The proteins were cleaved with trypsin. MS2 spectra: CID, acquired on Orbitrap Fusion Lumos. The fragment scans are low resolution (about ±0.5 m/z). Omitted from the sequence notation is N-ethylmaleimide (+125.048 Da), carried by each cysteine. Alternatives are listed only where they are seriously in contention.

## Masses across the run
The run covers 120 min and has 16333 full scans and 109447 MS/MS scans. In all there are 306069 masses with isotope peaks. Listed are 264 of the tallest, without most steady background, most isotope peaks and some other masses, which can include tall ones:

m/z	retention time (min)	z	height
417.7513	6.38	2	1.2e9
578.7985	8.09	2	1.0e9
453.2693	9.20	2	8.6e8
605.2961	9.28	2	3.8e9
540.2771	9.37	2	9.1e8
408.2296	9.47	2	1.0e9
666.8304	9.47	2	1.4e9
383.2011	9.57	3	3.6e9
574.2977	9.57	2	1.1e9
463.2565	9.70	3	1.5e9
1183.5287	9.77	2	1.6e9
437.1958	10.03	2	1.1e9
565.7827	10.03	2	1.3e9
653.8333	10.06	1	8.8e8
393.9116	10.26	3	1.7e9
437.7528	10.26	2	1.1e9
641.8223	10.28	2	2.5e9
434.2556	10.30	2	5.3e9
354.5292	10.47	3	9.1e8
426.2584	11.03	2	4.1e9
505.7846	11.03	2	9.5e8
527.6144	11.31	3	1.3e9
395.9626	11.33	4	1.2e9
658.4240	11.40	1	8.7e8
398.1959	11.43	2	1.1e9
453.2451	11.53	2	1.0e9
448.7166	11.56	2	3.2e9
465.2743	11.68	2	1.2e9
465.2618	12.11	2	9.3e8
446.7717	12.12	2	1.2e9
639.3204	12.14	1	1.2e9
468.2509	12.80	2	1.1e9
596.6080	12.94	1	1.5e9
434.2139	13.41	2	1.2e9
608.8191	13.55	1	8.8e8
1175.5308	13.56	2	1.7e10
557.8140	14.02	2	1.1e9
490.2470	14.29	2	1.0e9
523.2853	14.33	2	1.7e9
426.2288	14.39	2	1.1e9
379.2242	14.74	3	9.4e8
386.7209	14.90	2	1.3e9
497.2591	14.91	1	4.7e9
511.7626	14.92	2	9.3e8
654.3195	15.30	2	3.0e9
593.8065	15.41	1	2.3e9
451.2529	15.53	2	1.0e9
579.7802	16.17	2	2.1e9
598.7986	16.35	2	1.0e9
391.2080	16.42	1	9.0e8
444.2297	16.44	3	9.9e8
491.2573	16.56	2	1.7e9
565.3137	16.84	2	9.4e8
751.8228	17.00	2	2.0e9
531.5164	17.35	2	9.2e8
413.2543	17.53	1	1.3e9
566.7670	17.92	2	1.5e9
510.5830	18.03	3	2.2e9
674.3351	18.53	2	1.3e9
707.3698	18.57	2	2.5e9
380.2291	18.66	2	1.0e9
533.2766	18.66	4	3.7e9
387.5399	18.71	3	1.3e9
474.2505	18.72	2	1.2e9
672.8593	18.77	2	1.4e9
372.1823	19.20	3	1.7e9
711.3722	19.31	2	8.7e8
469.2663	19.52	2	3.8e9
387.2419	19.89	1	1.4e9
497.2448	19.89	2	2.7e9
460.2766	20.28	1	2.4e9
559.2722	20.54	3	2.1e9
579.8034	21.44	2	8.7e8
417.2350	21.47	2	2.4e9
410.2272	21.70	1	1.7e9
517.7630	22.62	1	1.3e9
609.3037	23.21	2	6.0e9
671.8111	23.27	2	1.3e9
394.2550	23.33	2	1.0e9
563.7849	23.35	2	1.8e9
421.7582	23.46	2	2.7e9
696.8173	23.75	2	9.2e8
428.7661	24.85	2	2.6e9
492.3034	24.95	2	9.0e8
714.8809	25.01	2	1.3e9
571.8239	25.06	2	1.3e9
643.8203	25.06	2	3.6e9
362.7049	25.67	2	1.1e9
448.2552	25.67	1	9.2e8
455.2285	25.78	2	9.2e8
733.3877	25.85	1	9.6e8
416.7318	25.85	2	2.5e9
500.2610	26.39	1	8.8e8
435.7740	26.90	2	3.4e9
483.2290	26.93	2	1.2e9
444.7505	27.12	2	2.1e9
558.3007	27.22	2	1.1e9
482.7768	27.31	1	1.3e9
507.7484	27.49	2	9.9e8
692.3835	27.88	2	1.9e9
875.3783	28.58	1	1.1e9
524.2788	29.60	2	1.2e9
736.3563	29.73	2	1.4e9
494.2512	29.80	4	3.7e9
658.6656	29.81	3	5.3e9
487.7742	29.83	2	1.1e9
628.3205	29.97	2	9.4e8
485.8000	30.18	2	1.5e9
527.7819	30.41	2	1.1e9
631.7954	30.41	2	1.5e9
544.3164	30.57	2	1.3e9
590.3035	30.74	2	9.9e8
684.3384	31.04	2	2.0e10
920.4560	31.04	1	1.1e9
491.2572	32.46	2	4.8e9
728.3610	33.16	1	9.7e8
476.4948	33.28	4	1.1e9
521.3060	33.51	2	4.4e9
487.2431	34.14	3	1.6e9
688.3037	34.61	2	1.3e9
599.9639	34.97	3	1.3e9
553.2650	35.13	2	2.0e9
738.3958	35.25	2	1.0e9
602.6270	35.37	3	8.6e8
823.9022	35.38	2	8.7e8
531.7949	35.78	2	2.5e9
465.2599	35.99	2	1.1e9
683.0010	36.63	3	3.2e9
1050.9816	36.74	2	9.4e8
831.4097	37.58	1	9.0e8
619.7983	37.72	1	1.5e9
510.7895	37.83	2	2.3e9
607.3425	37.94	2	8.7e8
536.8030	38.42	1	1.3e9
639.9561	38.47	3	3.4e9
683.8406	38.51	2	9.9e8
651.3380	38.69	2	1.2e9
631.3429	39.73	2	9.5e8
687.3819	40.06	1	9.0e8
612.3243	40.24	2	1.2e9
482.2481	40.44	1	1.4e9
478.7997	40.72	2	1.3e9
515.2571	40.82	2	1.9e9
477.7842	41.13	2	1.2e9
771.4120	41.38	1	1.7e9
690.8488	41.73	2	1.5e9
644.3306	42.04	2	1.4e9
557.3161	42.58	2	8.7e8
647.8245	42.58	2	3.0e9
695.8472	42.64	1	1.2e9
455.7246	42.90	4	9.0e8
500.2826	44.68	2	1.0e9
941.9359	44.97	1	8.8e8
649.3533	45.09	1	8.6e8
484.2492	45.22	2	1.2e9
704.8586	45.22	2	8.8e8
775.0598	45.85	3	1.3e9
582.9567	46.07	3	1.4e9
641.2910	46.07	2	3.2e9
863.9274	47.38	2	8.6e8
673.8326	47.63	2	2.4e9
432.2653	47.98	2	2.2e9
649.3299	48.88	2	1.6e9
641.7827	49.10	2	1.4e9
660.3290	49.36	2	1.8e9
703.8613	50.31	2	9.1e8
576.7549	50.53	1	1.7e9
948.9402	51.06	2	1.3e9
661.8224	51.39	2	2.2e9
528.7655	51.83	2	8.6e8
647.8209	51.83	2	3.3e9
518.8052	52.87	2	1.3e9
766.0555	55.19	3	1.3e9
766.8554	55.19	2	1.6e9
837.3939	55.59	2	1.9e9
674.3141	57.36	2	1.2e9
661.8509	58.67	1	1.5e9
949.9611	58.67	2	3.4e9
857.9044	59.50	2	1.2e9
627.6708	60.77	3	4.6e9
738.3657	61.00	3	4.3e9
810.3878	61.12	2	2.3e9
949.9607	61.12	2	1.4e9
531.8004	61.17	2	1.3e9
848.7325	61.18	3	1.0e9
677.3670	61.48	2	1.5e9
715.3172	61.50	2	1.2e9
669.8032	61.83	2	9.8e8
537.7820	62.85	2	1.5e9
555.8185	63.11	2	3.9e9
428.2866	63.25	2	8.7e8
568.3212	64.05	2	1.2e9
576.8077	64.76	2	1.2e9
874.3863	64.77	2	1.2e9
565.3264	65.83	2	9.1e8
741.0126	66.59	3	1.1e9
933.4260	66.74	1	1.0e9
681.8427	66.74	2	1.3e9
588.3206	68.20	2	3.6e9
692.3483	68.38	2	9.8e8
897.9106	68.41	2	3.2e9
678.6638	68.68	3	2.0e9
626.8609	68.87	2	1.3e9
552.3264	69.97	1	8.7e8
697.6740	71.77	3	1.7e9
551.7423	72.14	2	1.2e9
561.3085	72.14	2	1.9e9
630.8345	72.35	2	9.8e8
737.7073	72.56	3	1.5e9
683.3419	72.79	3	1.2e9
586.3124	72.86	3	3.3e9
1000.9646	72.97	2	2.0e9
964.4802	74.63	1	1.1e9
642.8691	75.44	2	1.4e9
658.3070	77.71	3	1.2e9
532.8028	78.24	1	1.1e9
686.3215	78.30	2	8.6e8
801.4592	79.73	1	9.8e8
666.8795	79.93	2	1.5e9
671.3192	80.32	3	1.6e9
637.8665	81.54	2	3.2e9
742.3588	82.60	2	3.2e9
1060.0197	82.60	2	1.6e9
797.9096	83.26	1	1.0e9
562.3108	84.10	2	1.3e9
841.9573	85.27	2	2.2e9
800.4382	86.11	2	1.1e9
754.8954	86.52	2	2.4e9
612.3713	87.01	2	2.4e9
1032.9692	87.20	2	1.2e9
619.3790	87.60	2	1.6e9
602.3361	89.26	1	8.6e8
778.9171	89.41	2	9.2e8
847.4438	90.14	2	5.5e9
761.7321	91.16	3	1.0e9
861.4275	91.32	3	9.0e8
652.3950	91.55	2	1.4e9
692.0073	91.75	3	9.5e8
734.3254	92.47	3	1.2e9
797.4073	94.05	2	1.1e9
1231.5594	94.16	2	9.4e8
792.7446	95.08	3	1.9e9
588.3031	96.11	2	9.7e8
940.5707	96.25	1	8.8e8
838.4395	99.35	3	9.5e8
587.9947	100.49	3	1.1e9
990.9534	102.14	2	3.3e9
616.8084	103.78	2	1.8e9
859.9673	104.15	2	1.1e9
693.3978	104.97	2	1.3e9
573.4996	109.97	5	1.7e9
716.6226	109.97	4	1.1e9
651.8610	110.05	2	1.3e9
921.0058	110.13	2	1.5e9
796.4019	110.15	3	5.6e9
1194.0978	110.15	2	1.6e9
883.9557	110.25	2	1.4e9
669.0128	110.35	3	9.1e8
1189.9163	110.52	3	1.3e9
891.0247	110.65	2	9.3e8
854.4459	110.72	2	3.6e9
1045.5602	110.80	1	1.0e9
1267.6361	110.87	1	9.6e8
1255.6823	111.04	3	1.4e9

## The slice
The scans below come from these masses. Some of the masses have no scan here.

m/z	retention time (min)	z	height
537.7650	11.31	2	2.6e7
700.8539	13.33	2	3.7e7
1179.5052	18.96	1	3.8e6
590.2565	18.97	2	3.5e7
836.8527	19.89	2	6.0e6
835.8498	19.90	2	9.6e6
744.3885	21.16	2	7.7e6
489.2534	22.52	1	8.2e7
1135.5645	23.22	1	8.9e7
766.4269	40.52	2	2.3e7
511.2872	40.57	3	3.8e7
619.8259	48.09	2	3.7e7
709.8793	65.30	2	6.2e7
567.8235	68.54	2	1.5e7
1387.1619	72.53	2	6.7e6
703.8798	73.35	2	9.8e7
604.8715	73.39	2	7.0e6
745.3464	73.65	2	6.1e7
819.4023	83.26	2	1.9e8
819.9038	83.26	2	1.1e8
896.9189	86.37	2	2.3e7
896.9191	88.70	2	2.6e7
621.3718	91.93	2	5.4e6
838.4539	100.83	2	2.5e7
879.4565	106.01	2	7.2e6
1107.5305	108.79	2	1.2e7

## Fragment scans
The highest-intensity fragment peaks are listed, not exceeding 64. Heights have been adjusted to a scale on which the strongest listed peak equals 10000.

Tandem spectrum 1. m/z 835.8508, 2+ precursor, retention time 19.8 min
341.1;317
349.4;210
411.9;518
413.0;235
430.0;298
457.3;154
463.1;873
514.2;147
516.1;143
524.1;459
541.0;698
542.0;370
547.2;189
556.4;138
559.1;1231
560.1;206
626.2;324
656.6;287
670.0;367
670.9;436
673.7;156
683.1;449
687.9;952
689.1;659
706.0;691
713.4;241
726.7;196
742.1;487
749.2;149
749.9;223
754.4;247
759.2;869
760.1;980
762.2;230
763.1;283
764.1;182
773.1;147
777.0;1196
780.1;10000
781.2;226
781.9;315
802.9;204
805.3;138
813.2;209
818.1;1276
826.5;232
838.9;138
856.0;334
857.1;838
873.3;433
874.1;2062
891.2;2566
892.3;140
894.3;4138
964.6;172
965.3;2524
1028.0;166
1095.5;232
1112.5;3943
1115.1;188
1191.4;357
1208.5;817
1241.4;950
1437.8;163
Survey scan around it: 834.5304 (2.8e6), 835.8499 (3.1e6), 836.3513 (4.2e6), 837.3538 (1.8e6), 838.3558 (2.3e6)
ID: EDNAEFANPGYNDSK
Probability: 99%
Fragment matches: y7 at 780.1, y8 at 894.3, y10 at 1112.5, b8 at 891.2, y9 at 965.3, b8-NH3 at 874.1, b5 at 559.1, b7 at 777.0, b7-NH3 at 760.1, y11 at 1241.4, y4 at 463.1, b7-H2O at 759.2, b11 at 1208.5, b5-H2O at 541.0, b6 at 706.0, b6-NH3 at 689.1, b4-H2O at 411.9, y6 at 683.1, b8-H2O at 873.3, b11-NH3 at 1191.4, y5 at 626.2, b3-H2O at 341.1, b4 at 430.0, y12 2+ at 656.6, y7 13C at 781.2, b5 13C at 560.1, b8 13C at 892.3

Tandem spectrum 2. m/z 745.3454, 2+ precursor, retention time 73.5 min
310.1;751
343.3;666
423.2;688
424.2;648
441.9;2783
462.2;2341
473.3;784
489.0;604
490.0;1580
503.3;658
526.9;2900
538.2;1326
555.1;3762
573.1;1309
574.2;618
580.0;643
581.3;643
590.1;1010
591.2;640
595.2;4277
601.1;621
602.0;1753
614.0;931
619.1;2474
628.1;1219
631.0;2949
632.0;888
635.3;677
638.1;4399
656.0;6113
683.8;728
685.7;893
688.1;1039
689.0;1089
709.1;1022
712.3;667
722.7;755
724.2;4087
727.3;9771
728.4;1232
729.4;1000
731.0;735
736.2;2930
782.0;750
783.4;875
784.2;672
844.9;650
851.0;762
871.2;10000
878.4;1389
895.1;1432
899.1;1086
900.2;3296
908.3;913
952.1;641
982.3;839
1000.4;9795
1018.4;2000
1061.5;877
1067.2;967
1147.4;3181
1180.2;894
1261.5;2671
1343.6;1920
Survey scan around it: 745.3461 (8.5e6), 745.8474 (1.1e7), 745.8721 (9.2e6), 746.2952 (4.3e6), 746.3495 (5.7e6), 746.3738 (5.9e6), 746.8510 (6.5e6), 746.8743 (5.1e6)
ID: LDNFEFEGDLYK
Probability: 99%
Fragment matches: y7 at 871.2, y8 at 1000.4, y5 at 595.2, y6 at 724.2, y9 at 1147.4, prec-H2O 2+ at 736.2, y10 at 1261.5, b5 at 619.1, a4 at 462.2, b11 at 1343.6, b5-NH3 at 602.0, b4 at 490.0, b7 at 895.1, b7-NH3 at 878.4, y4 at 538.2, y11 2+ at 689.0, b9 at 1067.2, b10 at 1180.2, y8-H2O at 982.3, b4-NH3 at 473.3, y2 at 310.1, y3 at 423.2, b8 at 952.1, b5-H2O at 601.1

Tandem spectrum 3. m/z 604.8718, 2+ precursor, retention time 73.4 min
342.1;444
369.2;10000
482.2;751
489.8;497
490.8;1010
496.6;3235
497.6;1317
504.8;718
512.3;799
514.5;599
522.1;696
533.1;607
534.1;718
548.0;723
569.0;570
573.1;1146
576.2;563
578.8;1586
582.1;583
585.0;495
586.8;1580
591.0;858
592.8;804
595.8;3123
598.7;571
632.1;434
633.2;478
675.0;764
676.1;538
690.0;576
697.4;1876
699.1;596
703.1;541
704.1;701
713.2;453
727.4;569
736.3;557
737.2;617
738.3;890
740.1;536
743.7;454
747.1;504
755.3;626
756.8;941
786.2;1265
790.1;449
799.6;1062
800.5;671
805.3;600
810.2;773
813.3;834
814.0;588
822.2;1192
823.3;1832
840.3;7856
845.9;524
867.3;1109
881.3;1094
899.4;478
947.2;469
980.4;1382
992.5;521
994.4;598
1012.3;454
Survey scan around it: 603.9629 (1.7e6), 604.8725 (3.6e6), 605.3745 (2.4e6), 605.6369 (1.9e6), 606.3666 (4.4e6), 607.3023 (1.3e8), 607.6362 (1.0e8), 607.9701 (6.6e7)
ID: TLIAITNLPPR
Probability: 99%
Fragment matches: y3 at 369.2, b8 at 840.3, prec-H2O 2+ at 595.8, y6 at 697.4, b8-NH3 at 823.3, y8 at 881.3, b5 at 512.3, y4 at 482.2, y9 at 994.4, b7 at 727.4

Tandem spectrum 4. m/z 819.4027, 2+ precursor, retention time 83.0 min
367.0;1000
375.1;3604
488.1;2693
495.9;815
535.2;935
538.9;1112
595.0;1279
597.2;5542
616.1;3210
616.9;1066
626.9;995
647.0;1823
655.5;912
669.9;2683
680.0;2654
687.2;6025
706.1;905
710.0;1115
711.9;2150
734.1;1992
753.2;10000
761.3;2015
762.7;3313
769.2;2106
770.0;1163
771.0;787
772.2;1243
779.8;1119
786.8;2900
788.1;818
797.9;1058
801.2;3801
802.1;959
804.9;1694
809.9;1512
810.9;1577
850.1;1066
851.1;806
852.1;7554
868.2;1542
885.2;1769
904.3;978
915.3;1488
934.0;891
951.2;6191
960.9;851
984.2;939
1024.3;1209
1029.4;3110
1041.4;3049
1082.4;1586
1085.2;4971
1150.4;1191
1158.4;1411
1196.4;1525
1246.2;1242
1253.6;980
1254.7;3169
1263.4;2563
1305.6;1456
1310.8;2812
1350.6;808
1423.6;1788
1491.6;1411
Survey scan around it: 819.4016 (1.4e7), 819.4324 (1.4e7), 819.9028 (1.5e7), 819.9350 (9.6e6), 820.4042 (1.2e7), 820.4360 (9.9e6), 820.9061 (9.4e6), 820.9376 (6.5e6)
ID: SMNFENVEAQISLR
Probability: 98%
Fragment matches: b8 at 951.2, y6 at 687.2, y3 at 375.1, y5 at 616.1, y9 at 1029.4, y4 at 488.1, b11 at 1263.4, y8 at 915.3, y11 at 1305.6, y10 at 1158.4, b10 at 1150.4, b6-NH3 at 706.1

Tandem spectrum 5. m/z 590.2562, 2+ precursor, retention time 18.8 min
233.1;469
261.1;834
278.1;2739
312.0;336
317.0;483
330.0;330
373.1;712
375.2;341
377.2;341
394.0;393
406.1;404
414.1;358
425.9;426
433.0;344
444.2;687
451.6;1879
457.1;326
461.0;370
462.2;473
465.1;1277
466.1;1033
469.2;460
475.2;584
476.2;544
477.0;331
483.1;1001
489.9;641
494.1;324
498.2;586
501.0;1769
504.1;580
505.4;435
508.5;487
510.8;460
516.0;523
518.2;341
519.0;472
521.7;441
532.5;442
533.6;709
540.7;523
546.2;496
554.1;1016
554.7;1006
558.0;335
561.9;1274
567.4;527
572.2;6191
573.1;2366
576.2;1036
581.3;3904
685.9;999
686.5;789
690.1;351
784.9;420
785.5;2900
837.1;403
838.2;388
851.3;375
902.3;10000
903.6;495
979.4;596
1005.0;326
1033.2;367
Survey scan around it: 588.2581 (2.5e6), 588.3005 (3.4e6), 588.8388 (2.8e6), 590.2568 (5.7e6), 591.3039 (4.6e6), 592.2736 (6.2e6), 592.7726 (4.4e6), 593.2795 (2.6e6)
ID: YNPDWEEAR
Probability: 99%
Fragment matches: y7 at 902.3, prec-H2O 2+ at 581.3, b2 at 278.1, y7 2+ at 451.6, b2-NH3 at 261.1, y4 at 504.1, y5 at 690.1

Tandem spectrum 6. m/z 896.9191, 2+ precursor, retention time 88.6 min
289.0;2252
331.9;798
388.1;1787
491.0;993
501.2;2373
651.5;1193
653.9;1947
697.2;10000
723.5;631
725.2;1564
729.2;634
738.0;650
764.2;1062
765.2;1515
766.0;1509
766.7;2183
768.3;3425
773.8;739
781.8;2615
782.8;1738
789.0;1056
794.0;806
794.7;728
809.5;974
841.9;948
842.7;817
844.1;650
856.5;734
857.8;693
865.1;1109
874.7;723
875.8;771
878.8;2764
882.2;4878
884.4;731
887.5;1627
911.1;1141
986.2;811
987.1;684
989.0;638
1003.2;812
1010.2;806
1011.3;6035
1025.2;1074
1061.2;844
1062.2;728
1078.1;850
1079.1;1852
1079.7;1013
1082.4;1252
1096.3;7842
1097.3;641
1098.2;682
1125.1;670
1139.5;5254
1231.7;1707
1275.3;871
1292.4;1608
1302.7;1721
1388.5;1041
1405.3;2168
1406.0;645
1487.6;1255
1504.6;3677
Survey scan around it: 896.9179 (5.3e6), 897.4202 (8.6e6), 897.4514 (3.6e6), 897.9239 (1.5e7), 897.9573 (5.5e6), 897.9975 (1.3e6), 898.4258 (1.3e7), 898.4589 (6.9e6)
ID: DCFYGAENAPVIVGGR
Probability: 99%
Fragment matches: y7 at 697.2, b9 at 1096.3, y10 at 1011.3, y12 at 1139.5, y9 at 882.2, b13 at 1504.6, y8 at 768.3, y5 at 501.2, y3 at 289.0, b12 at 1405.3, b4 at 653.9, y4 at 388.1, y13 at 1302.7, b11 at 1292.4, y14 2+ at 725.2, b13-NH3 at 1487.6, y11 at 1082.4, b7 at 911.1, b8 at 1025.2, b6-H2O at 764.2, b12-NH3 at 1388.5, b3 at 491.0, b11-NH3 at 1275.3, b9-H2O at 1078.1, b9 13C at 1097.3

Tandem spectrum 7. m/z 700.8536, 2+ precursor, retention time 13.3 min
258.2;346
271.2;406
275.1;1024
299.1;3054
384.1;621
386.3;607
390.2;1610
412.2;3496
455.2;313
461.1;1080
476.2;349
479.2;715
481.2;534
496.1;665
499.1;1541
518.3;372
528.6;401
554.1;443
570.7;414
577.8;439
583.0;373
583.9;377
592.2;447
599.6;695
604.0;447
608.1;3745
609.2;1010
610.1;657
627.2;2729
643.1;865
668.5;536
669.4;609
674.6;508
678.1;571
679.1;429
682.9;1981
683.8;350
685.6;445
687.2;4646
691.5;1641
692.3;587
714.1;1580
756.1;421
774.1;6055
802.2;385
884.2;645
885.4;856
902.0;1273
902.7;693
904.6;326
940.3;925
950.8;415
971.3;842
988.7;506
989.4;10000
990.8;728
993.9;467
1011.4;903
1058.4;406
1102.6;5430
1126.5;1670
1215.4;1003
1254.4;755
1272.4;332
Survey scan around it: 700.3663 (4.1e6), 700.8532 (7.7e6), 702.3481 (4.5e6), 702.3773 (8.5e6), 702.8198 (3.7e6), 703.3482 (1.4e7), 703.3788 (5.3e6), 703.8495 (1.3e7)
ID: GQIISQSPEADQK
Probability: 99%
Fragment matches: y9 at 989.4, y7 at 774.1, y10 at 1102.6, y6 at 687.2, y11 2+ at 608.1, b4 at 412.2, b3 at 299.1, b6 at 627.2, b11 at 1126.5, prec-H2O 2+ at 691.5, y3 at 390.2, b7 at 714.1, b5 at 499.1, y8 at 902.0, y4 at 461.1, y2 at 275.1, y11 at 1215.4, b9 at 940.3, b10 at 1011.4, y8-NH3 at 885.4, y9-H2O at 971.3, b12 at 1254.4, y8-H2O at 884.2, a4 at 384.1, b5-H2O at 481.2, y7-H2O at 756.1, a3 at 271.2

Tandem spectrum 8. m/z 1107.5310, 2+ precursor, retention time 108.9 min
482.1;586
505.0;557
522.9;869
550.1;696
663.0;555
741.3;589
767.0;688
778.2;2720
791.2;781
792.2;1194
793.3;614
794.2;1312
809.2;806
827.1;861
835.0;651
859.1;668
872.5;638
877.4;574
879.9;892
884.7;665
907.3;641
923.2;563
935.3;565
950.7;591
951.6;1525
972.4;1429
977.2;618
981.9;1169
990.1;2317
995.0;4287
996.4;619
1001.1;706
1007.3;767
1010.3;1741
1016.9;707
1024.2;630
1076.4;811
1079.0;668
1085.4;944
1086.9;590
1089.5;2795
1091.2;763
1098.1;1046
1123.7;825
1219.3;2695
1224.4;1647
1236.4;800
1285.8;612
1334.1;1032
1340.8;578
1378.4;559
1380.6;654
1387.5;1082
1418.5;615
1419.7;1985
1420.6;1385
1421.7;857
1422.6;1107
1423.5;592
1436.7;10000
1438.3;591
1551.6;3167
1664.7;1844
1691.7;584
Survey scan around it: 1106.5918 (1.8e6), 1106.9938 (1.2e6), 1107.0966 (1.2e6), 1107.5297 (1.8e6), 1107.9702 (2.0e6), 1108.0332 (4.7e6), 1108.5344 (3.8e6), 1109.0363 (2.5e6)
ID: YSAEVLDPN(+0.98)TLSESIANAYR
Probability: 90%
Fragment matches: y13 at 1436.7, y14 at 1551.6, b7 at 778.2, b9 at 990.1, y13-NH3 at 1419.7, y15 at 1664.7, y9 at 1010.3, y11 at 1224.4, b9-H2O at 972.4, y7 at 794.2, prec-H2O 2+ at 1098.1, y4 at 522.9, b10 at 1091.2, b5 at 550.1, y13-H2O at 1418.5, b16 at 1691.7, y8 at 923.2, y4-H2O at 505.0, b6 at 663.0

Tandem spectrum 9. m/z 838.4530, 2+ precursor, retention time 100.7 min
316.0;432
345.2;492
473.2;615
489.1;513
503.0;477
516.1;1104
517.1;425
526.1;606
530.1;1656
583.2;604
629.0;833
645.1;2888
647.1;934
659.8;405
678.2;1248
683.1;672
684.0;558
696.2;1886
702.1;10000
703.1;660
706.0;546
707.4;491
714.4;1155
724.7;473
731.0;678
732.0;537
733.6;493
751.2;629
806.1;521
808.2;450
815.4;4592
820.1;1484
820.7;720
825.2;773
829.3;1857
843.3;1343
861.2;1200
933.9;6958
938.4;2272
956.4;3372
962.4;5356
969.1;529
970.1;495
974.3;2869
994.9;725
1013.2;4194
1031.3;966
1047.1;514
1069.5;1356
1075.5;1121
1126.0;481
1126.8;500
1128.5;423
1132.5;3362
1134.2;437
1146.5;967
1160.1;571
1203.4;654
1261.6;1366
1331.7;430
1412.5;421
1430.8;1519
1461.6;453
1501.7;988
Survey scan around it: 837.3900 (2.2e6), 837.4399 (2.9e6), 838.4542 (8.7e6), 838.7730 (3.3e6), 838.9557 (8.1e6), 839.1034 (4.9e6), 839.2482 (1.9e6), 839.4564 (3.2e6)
ID: TLTVEGLFLGDGQVAR
Probability: 99%
Fragment matches: y7 at 702.1, y9 at 962.4, y8 at 815.4, b9-H2O at 956.4, y11 at 1132.5, y6 at 645.1, b9 at 974.3, b7-H2O at 696.2, prec-H2O 2+ at 829.3, y5 at 530.1, b14 at 1430.8, y12 at 1261.6, b8-H2O at 843.3, b8 at 861.2, b7 at 714.4, y10 at 1075.5, a5 at 516.1, b15 at 1501.7, b11 at 1146.5, b10 at 1031.3, y7 13C at 703.1, b12 at 1203.4, y4 at 473.2, b5-H2O at 526.1, b6-H2O at 583.2, y3 at 345.2, y14 at 1461.6, b3 at 316.0, b13 at 1331.7, b11-H2O at 1128.5, b14-H2O at 1412.5

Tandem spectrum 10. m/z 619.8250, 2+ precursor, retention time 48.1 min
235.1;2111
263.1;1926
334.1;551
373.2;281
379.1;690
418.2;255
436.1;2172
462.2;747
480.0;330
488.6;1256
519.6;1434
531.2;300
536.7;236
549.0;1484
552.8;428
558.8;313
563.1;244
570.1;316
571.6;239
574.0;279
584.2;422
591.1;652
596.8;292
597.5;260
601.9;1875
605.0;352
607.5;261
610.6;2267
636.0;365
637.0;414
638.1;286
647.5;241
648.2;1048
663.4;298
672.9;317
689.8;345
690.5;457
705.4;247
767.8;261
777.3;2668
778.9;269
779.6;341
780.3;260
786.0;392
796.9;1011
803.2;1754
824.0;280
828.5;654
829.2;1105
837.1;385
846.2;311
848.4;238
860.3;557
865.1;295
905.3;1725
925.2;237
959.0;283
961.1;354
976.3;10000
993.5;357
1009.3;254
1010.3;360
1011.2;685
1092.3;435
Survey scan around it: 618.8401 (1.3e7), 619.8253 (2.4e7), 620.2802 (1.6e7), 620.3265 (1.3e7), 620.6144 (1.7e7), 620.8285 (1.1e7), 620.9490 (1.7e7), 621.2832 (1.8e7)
ID: YVAQEVLGTMK
Probability: 99%
Fragment matches: y9 at 976.3, y7 at 777.3, prec-H2O 2+ at 610.6, y4 at 436.1, a2 at 235.1, b2 at 263.1, b7 at 803.2, y8 at 905.3, y5 at 549.0, y9 2+ at 488.6, y6 at 648.2, b4 at 462.2, y3 at 379.1, b5 at 591.1, b8 at 860.3, b3 at 334.1, b10 at 1092.3, y5-H2O at 531.2

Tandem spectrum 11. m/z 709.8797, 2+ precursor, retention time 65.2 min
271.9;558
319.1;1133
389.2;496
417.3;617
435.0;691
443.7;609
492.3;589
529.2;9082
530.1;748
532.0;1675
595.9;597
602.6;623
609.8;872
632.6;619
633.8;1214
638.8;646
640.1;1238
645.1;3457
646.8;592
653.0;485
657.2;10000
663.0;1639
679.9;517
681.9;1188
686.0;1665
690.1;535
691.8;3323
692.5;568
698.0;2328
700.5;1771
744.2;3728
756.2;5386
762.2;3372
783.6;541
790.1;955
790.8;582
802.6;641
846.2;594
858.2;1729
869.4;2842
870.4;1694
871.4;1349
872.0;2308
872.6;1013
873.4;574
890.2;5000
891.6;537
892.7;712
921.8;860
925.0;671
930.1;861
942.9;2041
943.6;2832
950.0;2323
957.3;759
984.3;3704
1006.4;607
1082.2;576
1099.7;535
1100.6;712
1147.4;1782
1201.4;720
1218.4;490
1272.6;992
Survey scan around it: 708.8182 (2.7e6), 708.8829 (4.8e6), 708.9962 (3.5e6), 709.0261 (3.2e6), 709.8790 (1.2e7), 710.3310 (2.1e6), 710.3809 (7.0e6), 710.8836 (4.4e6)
ID: EAAYDLVQPLTAK
Probability: 99%
Fragment matches: y6 at 657.2, y5 at 529.2, y7 at 756.2, b8 at 890.2, b7-H2O at 744.2, y9 at 984.3, b6-H2O or y12 2+ at 645.1, b7 at 762.2, y8 at 869.4, y10 at 1147.4, prec-H2O 2+ at 700.5, y8 13C at 870.4, b5-H2O at 532.0, b6 at 663.0, y3 at 319.1, b12 or y12-NH3 at 1272.6, y11 2+ at 609.8, y5 13C at 530.1, b4 at 435.0, b8-NH3 at 873.4, b3 at 271.9, y11 at 1218.4

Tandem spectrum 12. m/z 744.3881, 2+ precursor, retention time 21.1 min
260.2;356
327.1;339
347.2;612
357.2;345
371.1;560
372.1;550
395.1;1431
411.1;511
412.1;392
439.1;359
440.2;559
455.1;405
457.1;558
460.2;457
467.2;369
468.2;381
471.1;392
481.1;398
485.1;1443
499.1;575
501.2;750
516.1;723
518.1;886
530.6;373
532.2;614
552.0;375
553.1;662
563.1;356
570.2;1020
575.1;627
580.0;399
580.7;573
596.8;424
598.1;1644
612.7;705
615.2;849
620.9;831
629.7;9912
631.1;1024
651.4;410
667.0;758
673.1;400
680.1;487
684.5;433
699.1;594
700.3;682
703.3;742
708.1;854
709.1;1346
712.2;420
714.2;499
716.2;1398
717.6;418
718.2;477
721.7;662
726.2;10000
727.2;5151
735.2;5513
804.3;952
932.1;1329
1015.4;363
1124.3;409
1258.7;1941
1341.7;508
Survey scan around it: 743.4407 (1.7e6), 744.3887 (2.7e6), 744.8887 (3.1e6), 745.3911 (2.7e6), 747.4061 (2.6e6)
ID: QTPTQQTQDLSIK
Probability: 99%
Fragment matches: y11 2+ at 629.7, prec-H2O 2+ at 735.2, y11 at 1258.7, y8 at 932.1, y7 at 804.3, y11-H2O 2+ at 620.9, b6-NH3 at 667.0, y6 at 703.3, y5 at 575.1, y3 at 347.2, b4-NH3 at 411.1, y4 at 460.2, b10-NH3 at 1124.3, y9 2+ at 530.6, y2 at 260.2, b3 at 327.1

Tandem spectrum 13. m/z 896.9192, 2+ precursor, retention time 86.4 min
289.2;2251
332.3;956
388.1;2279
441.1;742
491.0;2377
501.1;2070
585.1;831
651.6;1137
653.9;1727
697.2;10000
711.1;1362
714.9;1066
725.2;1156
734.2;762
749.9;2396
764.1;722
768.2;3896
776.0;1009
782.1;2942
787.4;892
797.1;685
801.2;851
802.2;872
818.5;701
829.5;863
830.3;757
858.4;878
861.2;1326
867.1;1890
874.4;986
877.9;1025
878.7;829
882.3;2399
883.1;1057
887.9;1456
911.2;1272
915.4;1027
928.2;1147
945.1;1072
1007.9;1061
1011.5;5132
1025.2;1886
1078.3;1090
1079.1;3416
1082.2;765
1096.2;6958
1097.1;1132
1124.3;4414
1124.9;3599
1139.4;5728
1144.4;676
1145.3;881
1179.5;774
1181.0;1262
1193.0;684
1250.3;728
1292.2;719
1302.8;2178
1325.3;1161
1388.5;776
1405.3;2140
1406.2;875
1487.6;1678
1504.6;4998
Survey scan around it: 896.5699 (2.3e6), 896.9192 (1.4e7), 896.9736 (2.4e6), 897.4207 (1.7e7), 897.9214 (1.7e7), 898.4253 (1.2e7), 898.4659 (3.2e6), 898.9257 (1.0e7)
Same precursor as scan 6, but 2 min earlier. Shared peaks include that scan's y5, y7, y8, y9, y10, y11, y12 and y14 2+.
ID: DCFYGAENAPVIVGGR
Probability: 99%
Fragment matches: y7 at 697.2, b9 at 1096.2, y12 at 1139.4, y10 at 1011.5, b13 at 1504.6, y8 at 768.2, b6 at 782.1, y9 at 882.3, b3 at 491.0, y4 at 388.1, y3 at 289.2, b12 at 1405.3, y5 at 501.1, b8 at 1025.2, b4 at 653.9, b13-NH3 at 1487.6, prec-H2O 2+ at 887.9, b5 at 711.1, b7 at 911.2, y14 2+ at 725.2, y13 2+ at 651.6, b9 13C at 1097.1, b9-H2O at 1078.3, b12 13C at 1406.2, b12-NH3 at 1388.5, y11 at 1082.2, b6-H2O at 764.1, b11 at 1292.2

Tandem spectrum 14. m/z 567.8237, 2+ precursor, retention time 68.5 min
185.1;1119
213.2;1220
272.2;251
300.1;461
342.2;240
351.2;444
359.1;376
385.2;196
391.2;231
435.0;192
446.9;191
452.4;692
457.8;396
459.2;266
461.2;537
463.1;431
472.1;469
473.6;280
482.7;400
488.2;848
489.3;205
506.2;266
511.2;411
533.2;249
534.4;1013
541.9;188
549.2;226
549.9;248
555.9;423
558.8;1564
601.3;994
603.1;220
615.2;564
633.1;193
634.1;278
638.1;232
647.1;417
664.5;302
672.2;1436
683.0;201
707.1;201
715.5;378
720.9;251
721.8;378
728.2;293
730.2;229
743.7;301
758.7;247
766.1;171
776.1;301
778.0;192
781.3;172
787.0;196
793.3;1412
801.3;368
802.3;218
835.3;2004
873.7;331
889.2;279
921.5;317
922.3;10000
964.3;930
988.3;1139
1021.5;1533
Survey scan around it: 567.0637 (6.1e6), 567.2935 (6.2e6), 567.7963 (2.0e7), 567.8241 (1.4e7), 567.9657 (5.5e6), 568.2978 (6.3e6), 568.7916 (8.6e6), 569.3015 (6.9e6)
ID: IGEYALELVK
Probability: 99%
Fragment matches: y7 at 835.3, prec-H2O 2+ at 558.8, y9 at 1021.5, y6 at 672.2, b9 at 988.3, y5 at 601.3, y8 at 964.3, y4 at 488.2, b3 at 300.1, b4 at 463.1, y3 at 359.1, y3-NH3 at 342.2, y4 13C at 489.3

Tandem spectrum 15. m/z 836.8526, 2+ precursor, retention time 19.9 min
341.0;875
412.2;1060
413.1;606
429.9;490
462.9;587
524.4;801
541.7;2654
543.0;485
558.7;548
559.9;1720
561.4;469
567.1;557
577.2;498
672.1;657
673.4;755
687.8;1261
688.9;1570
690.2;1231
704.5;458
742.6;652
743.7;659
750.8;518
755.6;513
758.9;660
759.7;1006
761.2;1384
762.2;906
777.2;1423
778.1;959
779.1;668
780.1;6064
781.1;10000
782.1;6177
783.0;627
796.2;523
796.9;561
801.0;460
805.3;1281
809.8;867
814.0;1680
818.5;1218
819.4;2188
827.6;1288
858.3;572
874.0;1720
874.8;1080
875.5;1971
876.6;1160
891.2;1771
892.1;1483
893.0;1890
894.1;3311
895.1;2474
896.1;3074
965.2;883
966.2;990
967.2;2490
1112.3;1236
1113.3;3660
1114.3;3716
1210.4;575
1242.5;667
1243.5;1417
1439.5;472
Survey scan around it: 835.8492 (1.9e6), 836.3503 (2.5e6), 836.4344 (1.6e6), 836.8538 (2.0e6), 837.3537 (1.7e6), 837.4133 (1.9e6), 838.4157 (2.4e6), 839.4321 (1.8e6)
ID: EDNAEFANPGYNDSK isolated at M+2
Probability: 90%
Fragment matches: y7 at 780.1, y8 at 894.1, b8 at 891.2, b6-NH3 at 688.9, b7 at 777.2, y10 at 1112.3, y9 at 965.2, b3-H2O at 341.0, y4 at 462.9, b4 at 429.9

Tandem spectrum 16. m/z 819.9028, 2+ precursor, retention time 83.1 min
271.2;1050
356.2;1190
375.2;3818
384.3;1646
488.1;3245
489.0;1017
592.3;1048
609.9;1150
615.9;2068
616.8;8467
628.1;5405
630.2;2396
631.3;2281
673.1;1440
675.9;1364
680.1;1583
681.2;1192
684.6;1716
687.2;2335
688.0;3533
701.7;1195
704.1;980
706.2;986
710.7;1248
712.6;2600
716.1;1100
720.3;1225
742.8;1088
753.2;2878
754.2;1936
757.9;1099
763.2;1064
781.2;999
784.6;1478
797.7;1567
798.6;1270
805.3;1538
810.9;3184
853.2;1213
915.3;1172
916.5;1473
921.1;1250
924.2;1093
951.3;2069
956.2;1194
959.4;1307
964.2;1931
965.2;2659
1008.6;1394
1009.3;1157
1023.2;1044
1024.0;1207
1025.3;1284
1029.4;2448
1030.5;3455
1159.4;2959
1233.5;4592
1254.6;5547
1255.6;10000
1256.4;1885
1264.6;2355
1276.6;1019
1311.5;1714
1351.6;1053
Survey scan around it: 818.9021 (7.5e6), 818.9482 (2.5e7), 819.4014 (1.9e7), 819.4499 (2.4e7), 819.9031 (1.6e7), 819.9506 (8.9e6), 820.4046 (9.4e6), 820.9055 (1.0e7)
ID: SMNFENVEAQISLR isolated at M+1
Probability: 85%
Not ruled out: SMNFEN(+0.98)VEAQISLR (10%)
Fragment matches, assuming the first: y3 at 375.2, y4 at 488.1, y9 at 1029.4, y6 at 687.2, b8 at 951.3, y8 at 915.3, y4 13C at 489.0, b6-NH3 at 706.2

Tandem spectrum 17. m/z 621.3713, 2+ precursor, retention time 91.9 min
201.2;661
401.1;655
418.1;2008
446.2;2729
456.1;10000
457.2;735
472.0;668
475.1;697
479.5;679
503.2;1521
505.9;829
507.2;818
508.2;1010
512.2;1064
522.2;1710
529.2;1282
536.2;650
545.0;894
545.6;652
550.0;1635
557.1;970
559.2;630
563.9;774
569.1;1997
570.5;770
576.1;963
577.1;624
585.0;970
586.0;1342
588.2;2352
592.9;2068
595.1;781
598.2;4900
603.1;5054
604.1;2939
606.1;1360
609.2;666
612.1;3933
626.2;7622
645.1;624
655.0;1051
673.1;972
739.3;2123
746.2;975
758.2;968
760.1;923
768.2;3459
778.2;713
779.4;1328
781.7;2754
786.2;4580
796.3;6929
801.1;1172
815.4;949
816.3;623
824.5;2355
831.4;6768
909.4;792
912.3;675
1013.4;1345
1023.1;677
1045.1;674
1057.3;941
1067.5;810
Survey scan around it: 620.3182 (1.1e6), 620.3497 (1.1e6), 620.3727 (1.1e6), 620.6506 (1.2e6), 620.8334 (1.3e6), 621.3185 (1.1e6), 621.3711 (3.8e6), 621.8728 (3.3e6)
ID: FAGGLGLGIPIAR
Probability: 99%
Fragment matches: y4 at 456.1, y6 at 626.2, y8 at 796.3, b7-H2O at 598.2, b9 at 786.2, prec-H2O 2+ at 612.1, b9-H2O at 768.2, b5 at 446.2, y7 at 739.3, a5 at 418.1, y5 at 569.1, b6 at 503.2, y11 2+ at 512.2, b8 at 673.1, b12 at 1067.5, y9 at 909.4, y4 13C at 457.2, y6-NH3 at 609.2

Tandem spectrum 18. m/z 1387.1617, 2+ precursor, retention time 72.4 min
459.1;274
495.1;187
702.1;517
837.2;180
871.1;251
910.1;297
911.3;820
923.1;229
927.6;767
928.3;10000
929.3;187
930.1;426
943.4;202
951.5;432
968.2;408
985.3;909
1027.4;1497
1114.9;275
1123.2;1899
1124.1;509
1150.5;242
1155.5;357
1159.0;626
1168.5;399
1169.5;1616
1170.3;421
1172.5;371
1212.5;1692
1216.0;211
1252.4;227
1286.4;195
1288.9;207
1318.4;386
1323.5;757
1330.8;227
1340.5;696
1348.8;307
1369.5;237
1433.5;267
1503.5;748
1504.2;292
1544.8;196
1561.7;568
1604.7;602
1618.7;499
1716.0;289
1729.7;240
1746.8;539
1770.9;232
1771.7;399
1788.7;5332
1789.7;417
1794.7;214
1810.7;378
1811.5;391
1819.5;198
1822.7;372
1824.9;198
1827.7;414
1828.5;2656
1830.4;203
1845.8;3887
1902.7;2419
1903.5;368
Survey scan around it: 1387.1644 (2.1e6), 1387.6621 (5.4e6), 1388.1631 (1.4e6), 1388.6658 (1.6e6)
ID: INDNAPVFNPSTYQGQVPENEVNAR
Probability: 99%
Fragment matches: y8 at 928.3, y16 at 1788.7, b17 at 1845.8, b17-NH3 at 1828.5, y17 at 1902.7, y20 2+ at 1123.2, y11 at 1212.5, b11 at 1169.5, y9 at 1027.4, b9 at 985.3, y8-NH3 at 911.3, y12-NH3 at 1323.5, y13 at 1503.5, y12 at 1340.5, y21 2+ at 1159.0, y14 at 1604.7, b14 at 1561.7, b16 at 1746.8, y6 at 702.1, b15 at 1618.7, y16 13C at 1789.7, b17-H2O at 1827.7, b9-NH3 at 968.2, y16-NH3 at 1771.7, y10 at 1155.5, y4 at 459.1, b13 at 1433.5, b16-NH3 at 1729.7, b12-H2O at 1252.4, y24 2+ at 1330.8, y22 2+ at 1216.0, y8 13C at 929.3

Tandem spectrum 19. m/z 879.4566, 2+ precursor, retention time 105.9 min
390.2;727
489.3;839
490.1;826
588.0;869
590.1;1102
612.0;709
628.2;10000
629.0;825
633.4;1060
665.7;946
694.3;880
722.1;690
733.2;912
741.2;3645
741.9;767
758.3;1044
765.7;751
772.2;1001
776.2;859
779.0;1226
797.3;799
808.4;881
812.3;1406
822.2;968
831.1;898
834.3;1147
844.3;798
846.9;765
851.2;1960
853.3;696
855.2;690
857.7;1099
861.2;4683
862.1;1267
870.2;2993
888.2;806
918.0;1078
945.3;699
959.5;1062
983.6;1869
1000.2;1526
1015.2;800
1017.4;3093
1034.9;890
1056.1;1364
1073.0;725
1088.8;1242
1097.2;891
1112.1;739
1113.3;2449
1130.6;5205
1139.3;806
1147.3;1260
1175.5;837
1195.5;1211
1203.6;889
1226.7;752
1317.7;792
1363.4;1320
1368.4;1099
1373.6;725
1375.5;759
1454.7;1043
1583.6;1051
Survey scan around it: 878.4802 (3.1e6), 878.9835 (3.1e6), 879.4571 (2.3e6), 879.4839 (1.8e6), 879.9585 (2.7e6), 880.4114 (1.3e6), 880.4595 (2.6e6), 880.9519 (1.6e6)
ID: AALEFENLELPNIER
Probability: 99%
Fragment matches: y5 at 628.2, b10 at 1130.6, y6 at 741.2, b9 at 1017.4, b10-NH3 at 1113.3, y8 at 983.6, b9-NH3 at 1000.2, b14 at 1583.6, b7-NH3 at 758.3, b13 at 1454.7, y13 2+ at 808.4, b8 at 888.2, y10 at 1226.7, y11 at 1373.6, y7-NH3 at 853.3

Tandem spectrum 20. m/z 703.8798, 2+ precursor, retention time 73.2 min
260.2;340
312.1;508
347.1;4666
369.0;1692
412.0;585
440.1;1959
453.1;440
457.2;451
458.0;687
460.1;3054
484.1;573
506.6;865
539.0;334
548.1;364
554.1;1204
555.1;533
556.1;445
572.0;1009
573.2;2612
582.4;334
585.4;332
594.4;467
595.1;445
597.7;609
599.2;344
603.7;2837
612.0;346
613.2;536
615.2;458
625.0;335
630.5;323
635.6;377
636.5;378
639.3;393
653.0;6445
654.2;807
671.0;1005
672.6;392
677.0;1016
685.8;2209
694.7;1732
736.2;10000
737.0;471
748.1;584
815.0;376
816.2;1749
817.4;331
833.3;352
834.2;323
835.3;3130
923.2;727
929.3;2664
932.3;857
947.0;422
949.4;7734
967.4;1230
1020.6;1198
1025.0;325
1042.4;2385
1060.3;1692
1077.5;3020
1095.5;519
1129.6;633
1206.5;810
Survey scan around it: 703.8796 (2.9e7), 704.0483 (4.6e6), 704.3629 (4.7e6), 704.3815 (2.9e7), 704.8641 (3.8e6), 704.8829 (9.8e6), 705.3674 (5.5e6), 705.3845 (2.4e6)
ID: EAEGANVYLLSLK
Probability: 99%
Fragment matches: y6 at 736.2, y8 at 949.4, b7-H2O at 653.0, y3 at 347.1, y7 at 835.3, y4 at 460.1, y10 at 1077.5, y11 2+ at 603.7, b9-H2O at 929.3, y5 at 573.2, b10-H2O at 1042.4, b5-H2O at 440.1, b8-H2O at 816.2, prec-H2O 2+ at 694.7, b4-H2O at 369.0, b10 at 1060.3, b6-H2O at 554.1, y9 at 1020.6, b6 at 572.0, b7 at 671.0, y8-NH3 at 932.3, y11 at 1206.5, b7-H2O 13C at 654.2, b5 at 458.0, b3-H2O at 312.1, y12 2+ at 639.3, y2 at 260.2, b8 at 834.2

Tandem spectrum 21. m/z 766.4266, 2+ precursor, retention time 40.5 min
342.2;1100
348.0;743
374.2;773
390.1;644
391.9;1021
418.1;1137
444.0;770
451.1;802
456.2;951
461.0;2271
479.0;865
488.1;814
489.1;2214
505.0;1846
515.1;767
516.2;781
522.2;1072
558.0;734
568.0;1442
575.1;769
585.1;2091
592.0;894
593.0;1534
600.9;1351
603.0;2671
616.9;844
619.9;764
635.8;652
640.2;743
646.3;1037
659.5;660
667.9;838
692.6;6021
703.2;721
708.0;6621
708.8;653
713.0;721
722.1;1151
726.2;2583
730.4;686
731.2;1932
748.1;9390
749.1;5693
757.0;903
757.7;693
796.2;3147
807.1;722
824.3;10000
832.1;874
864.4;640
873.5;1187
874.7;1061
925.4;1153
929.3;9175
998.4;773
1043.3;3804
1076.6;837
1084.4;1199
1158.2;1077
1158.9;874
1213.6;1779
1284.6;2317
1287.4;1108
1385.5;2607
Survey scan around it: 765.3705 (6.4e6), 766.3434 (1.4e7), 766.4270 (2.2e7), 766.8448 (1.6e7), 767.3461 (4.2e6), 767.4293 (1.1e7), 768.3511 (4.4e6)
ID: RVAEIVGVPYEATK
Probability: 99%
Fragment matches: b8 at 824.3, y6 at 708.0, b13 at 1385.5, b12 at 1284.6, b11 at 1213.6, y5-H2O at 593.0, b10 at 1084.4, b4 at 456.2, y10 at 1076.6, a6 at 640.2, y8 at 864.4

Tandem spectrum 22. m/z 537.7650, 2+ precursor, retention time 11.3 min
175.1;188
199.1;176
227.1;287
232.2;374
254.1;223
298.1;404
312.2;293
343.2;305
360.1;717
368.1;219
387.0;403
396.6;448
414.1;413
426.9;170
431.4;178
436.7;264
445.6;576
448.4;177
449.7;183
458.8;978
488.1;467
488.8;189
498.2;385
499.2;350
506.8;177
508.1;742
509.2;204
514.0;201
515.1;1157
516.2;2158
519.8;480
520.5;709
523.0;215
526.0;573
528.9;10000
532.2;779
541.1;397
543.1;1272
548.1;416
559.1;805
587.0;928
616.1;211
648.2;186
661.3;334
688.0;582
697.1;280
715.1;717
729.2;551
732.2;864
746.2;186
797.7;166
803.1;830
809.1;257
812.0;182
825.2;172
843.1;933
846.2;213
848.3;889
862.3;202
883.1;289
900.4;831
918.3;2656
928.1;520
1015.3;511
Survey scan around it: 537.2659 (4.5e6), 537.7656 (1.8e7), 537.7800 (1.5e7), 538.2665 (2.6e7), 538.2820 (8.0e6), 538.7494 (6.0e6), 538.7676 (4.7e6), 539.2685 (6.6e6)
ID: RWAEWNGR
Probability: 99%
Fragment matches: prec-H2O 2+ at 528.9, y7 at 918.3, b4 at 543.1, y4-NH3 or a4 at 515.1, b6 at 843.1, y6 at 732.2, b7 at 900.4, y4 at 532.2, b5 at 729.2, b3 at 414.1, y5 at 661.3, b2 at 343.2

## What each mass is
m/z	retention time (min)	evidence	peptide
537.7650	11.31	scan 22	RWAEWNGR
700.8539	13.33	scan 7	GQIISQSPEADQK
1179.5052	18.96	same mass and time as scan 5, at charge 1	YNPDWEEAR
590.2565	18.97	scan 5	YNPDWEEAR
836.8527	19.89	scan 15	EDNAEFANPGYNDSK isolated at M+2
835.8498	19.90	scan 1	EDNAEFANPGYNDSK
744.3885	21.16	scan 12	QTPTQQTQDLSIK
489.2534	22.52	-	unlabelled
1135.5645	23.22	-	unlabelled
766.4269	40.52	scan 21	RVAEIVGVPYEATK
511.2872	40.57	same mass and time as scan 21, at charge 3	RVAEIVGVPYEATK
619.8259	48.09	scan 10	YVAQEVLGTMK
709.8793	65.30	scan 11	EAAYDLVQPLTAK
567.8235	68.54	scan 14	IGEYALELVK
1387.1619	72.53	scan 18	INDNAPVFNPSTYQGQVPENEVNAR
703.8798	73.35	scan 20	EAEGANVYLLSLK
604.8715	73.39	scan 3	TLIAITNLPPR
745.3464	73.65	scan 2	LDNFEFEGDLYK
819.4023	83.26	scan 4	SMNFENVEAQISLR
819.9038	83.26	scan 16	SMNFENVEAQISLR isolated at M+1
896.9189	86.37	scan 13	DCFYGAENAPVIVGGR
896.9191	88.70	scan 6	DCFYGAENAPVIVGGR
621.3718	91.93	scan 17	FAGGLGLGIPIAR
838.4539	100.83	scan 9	TLTVEGLFLGDGQVAR
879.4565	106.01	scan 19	AALEFENLELPNIER
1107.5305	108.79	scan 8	YSAEVLDPN(+0.98)TLSESIANAYR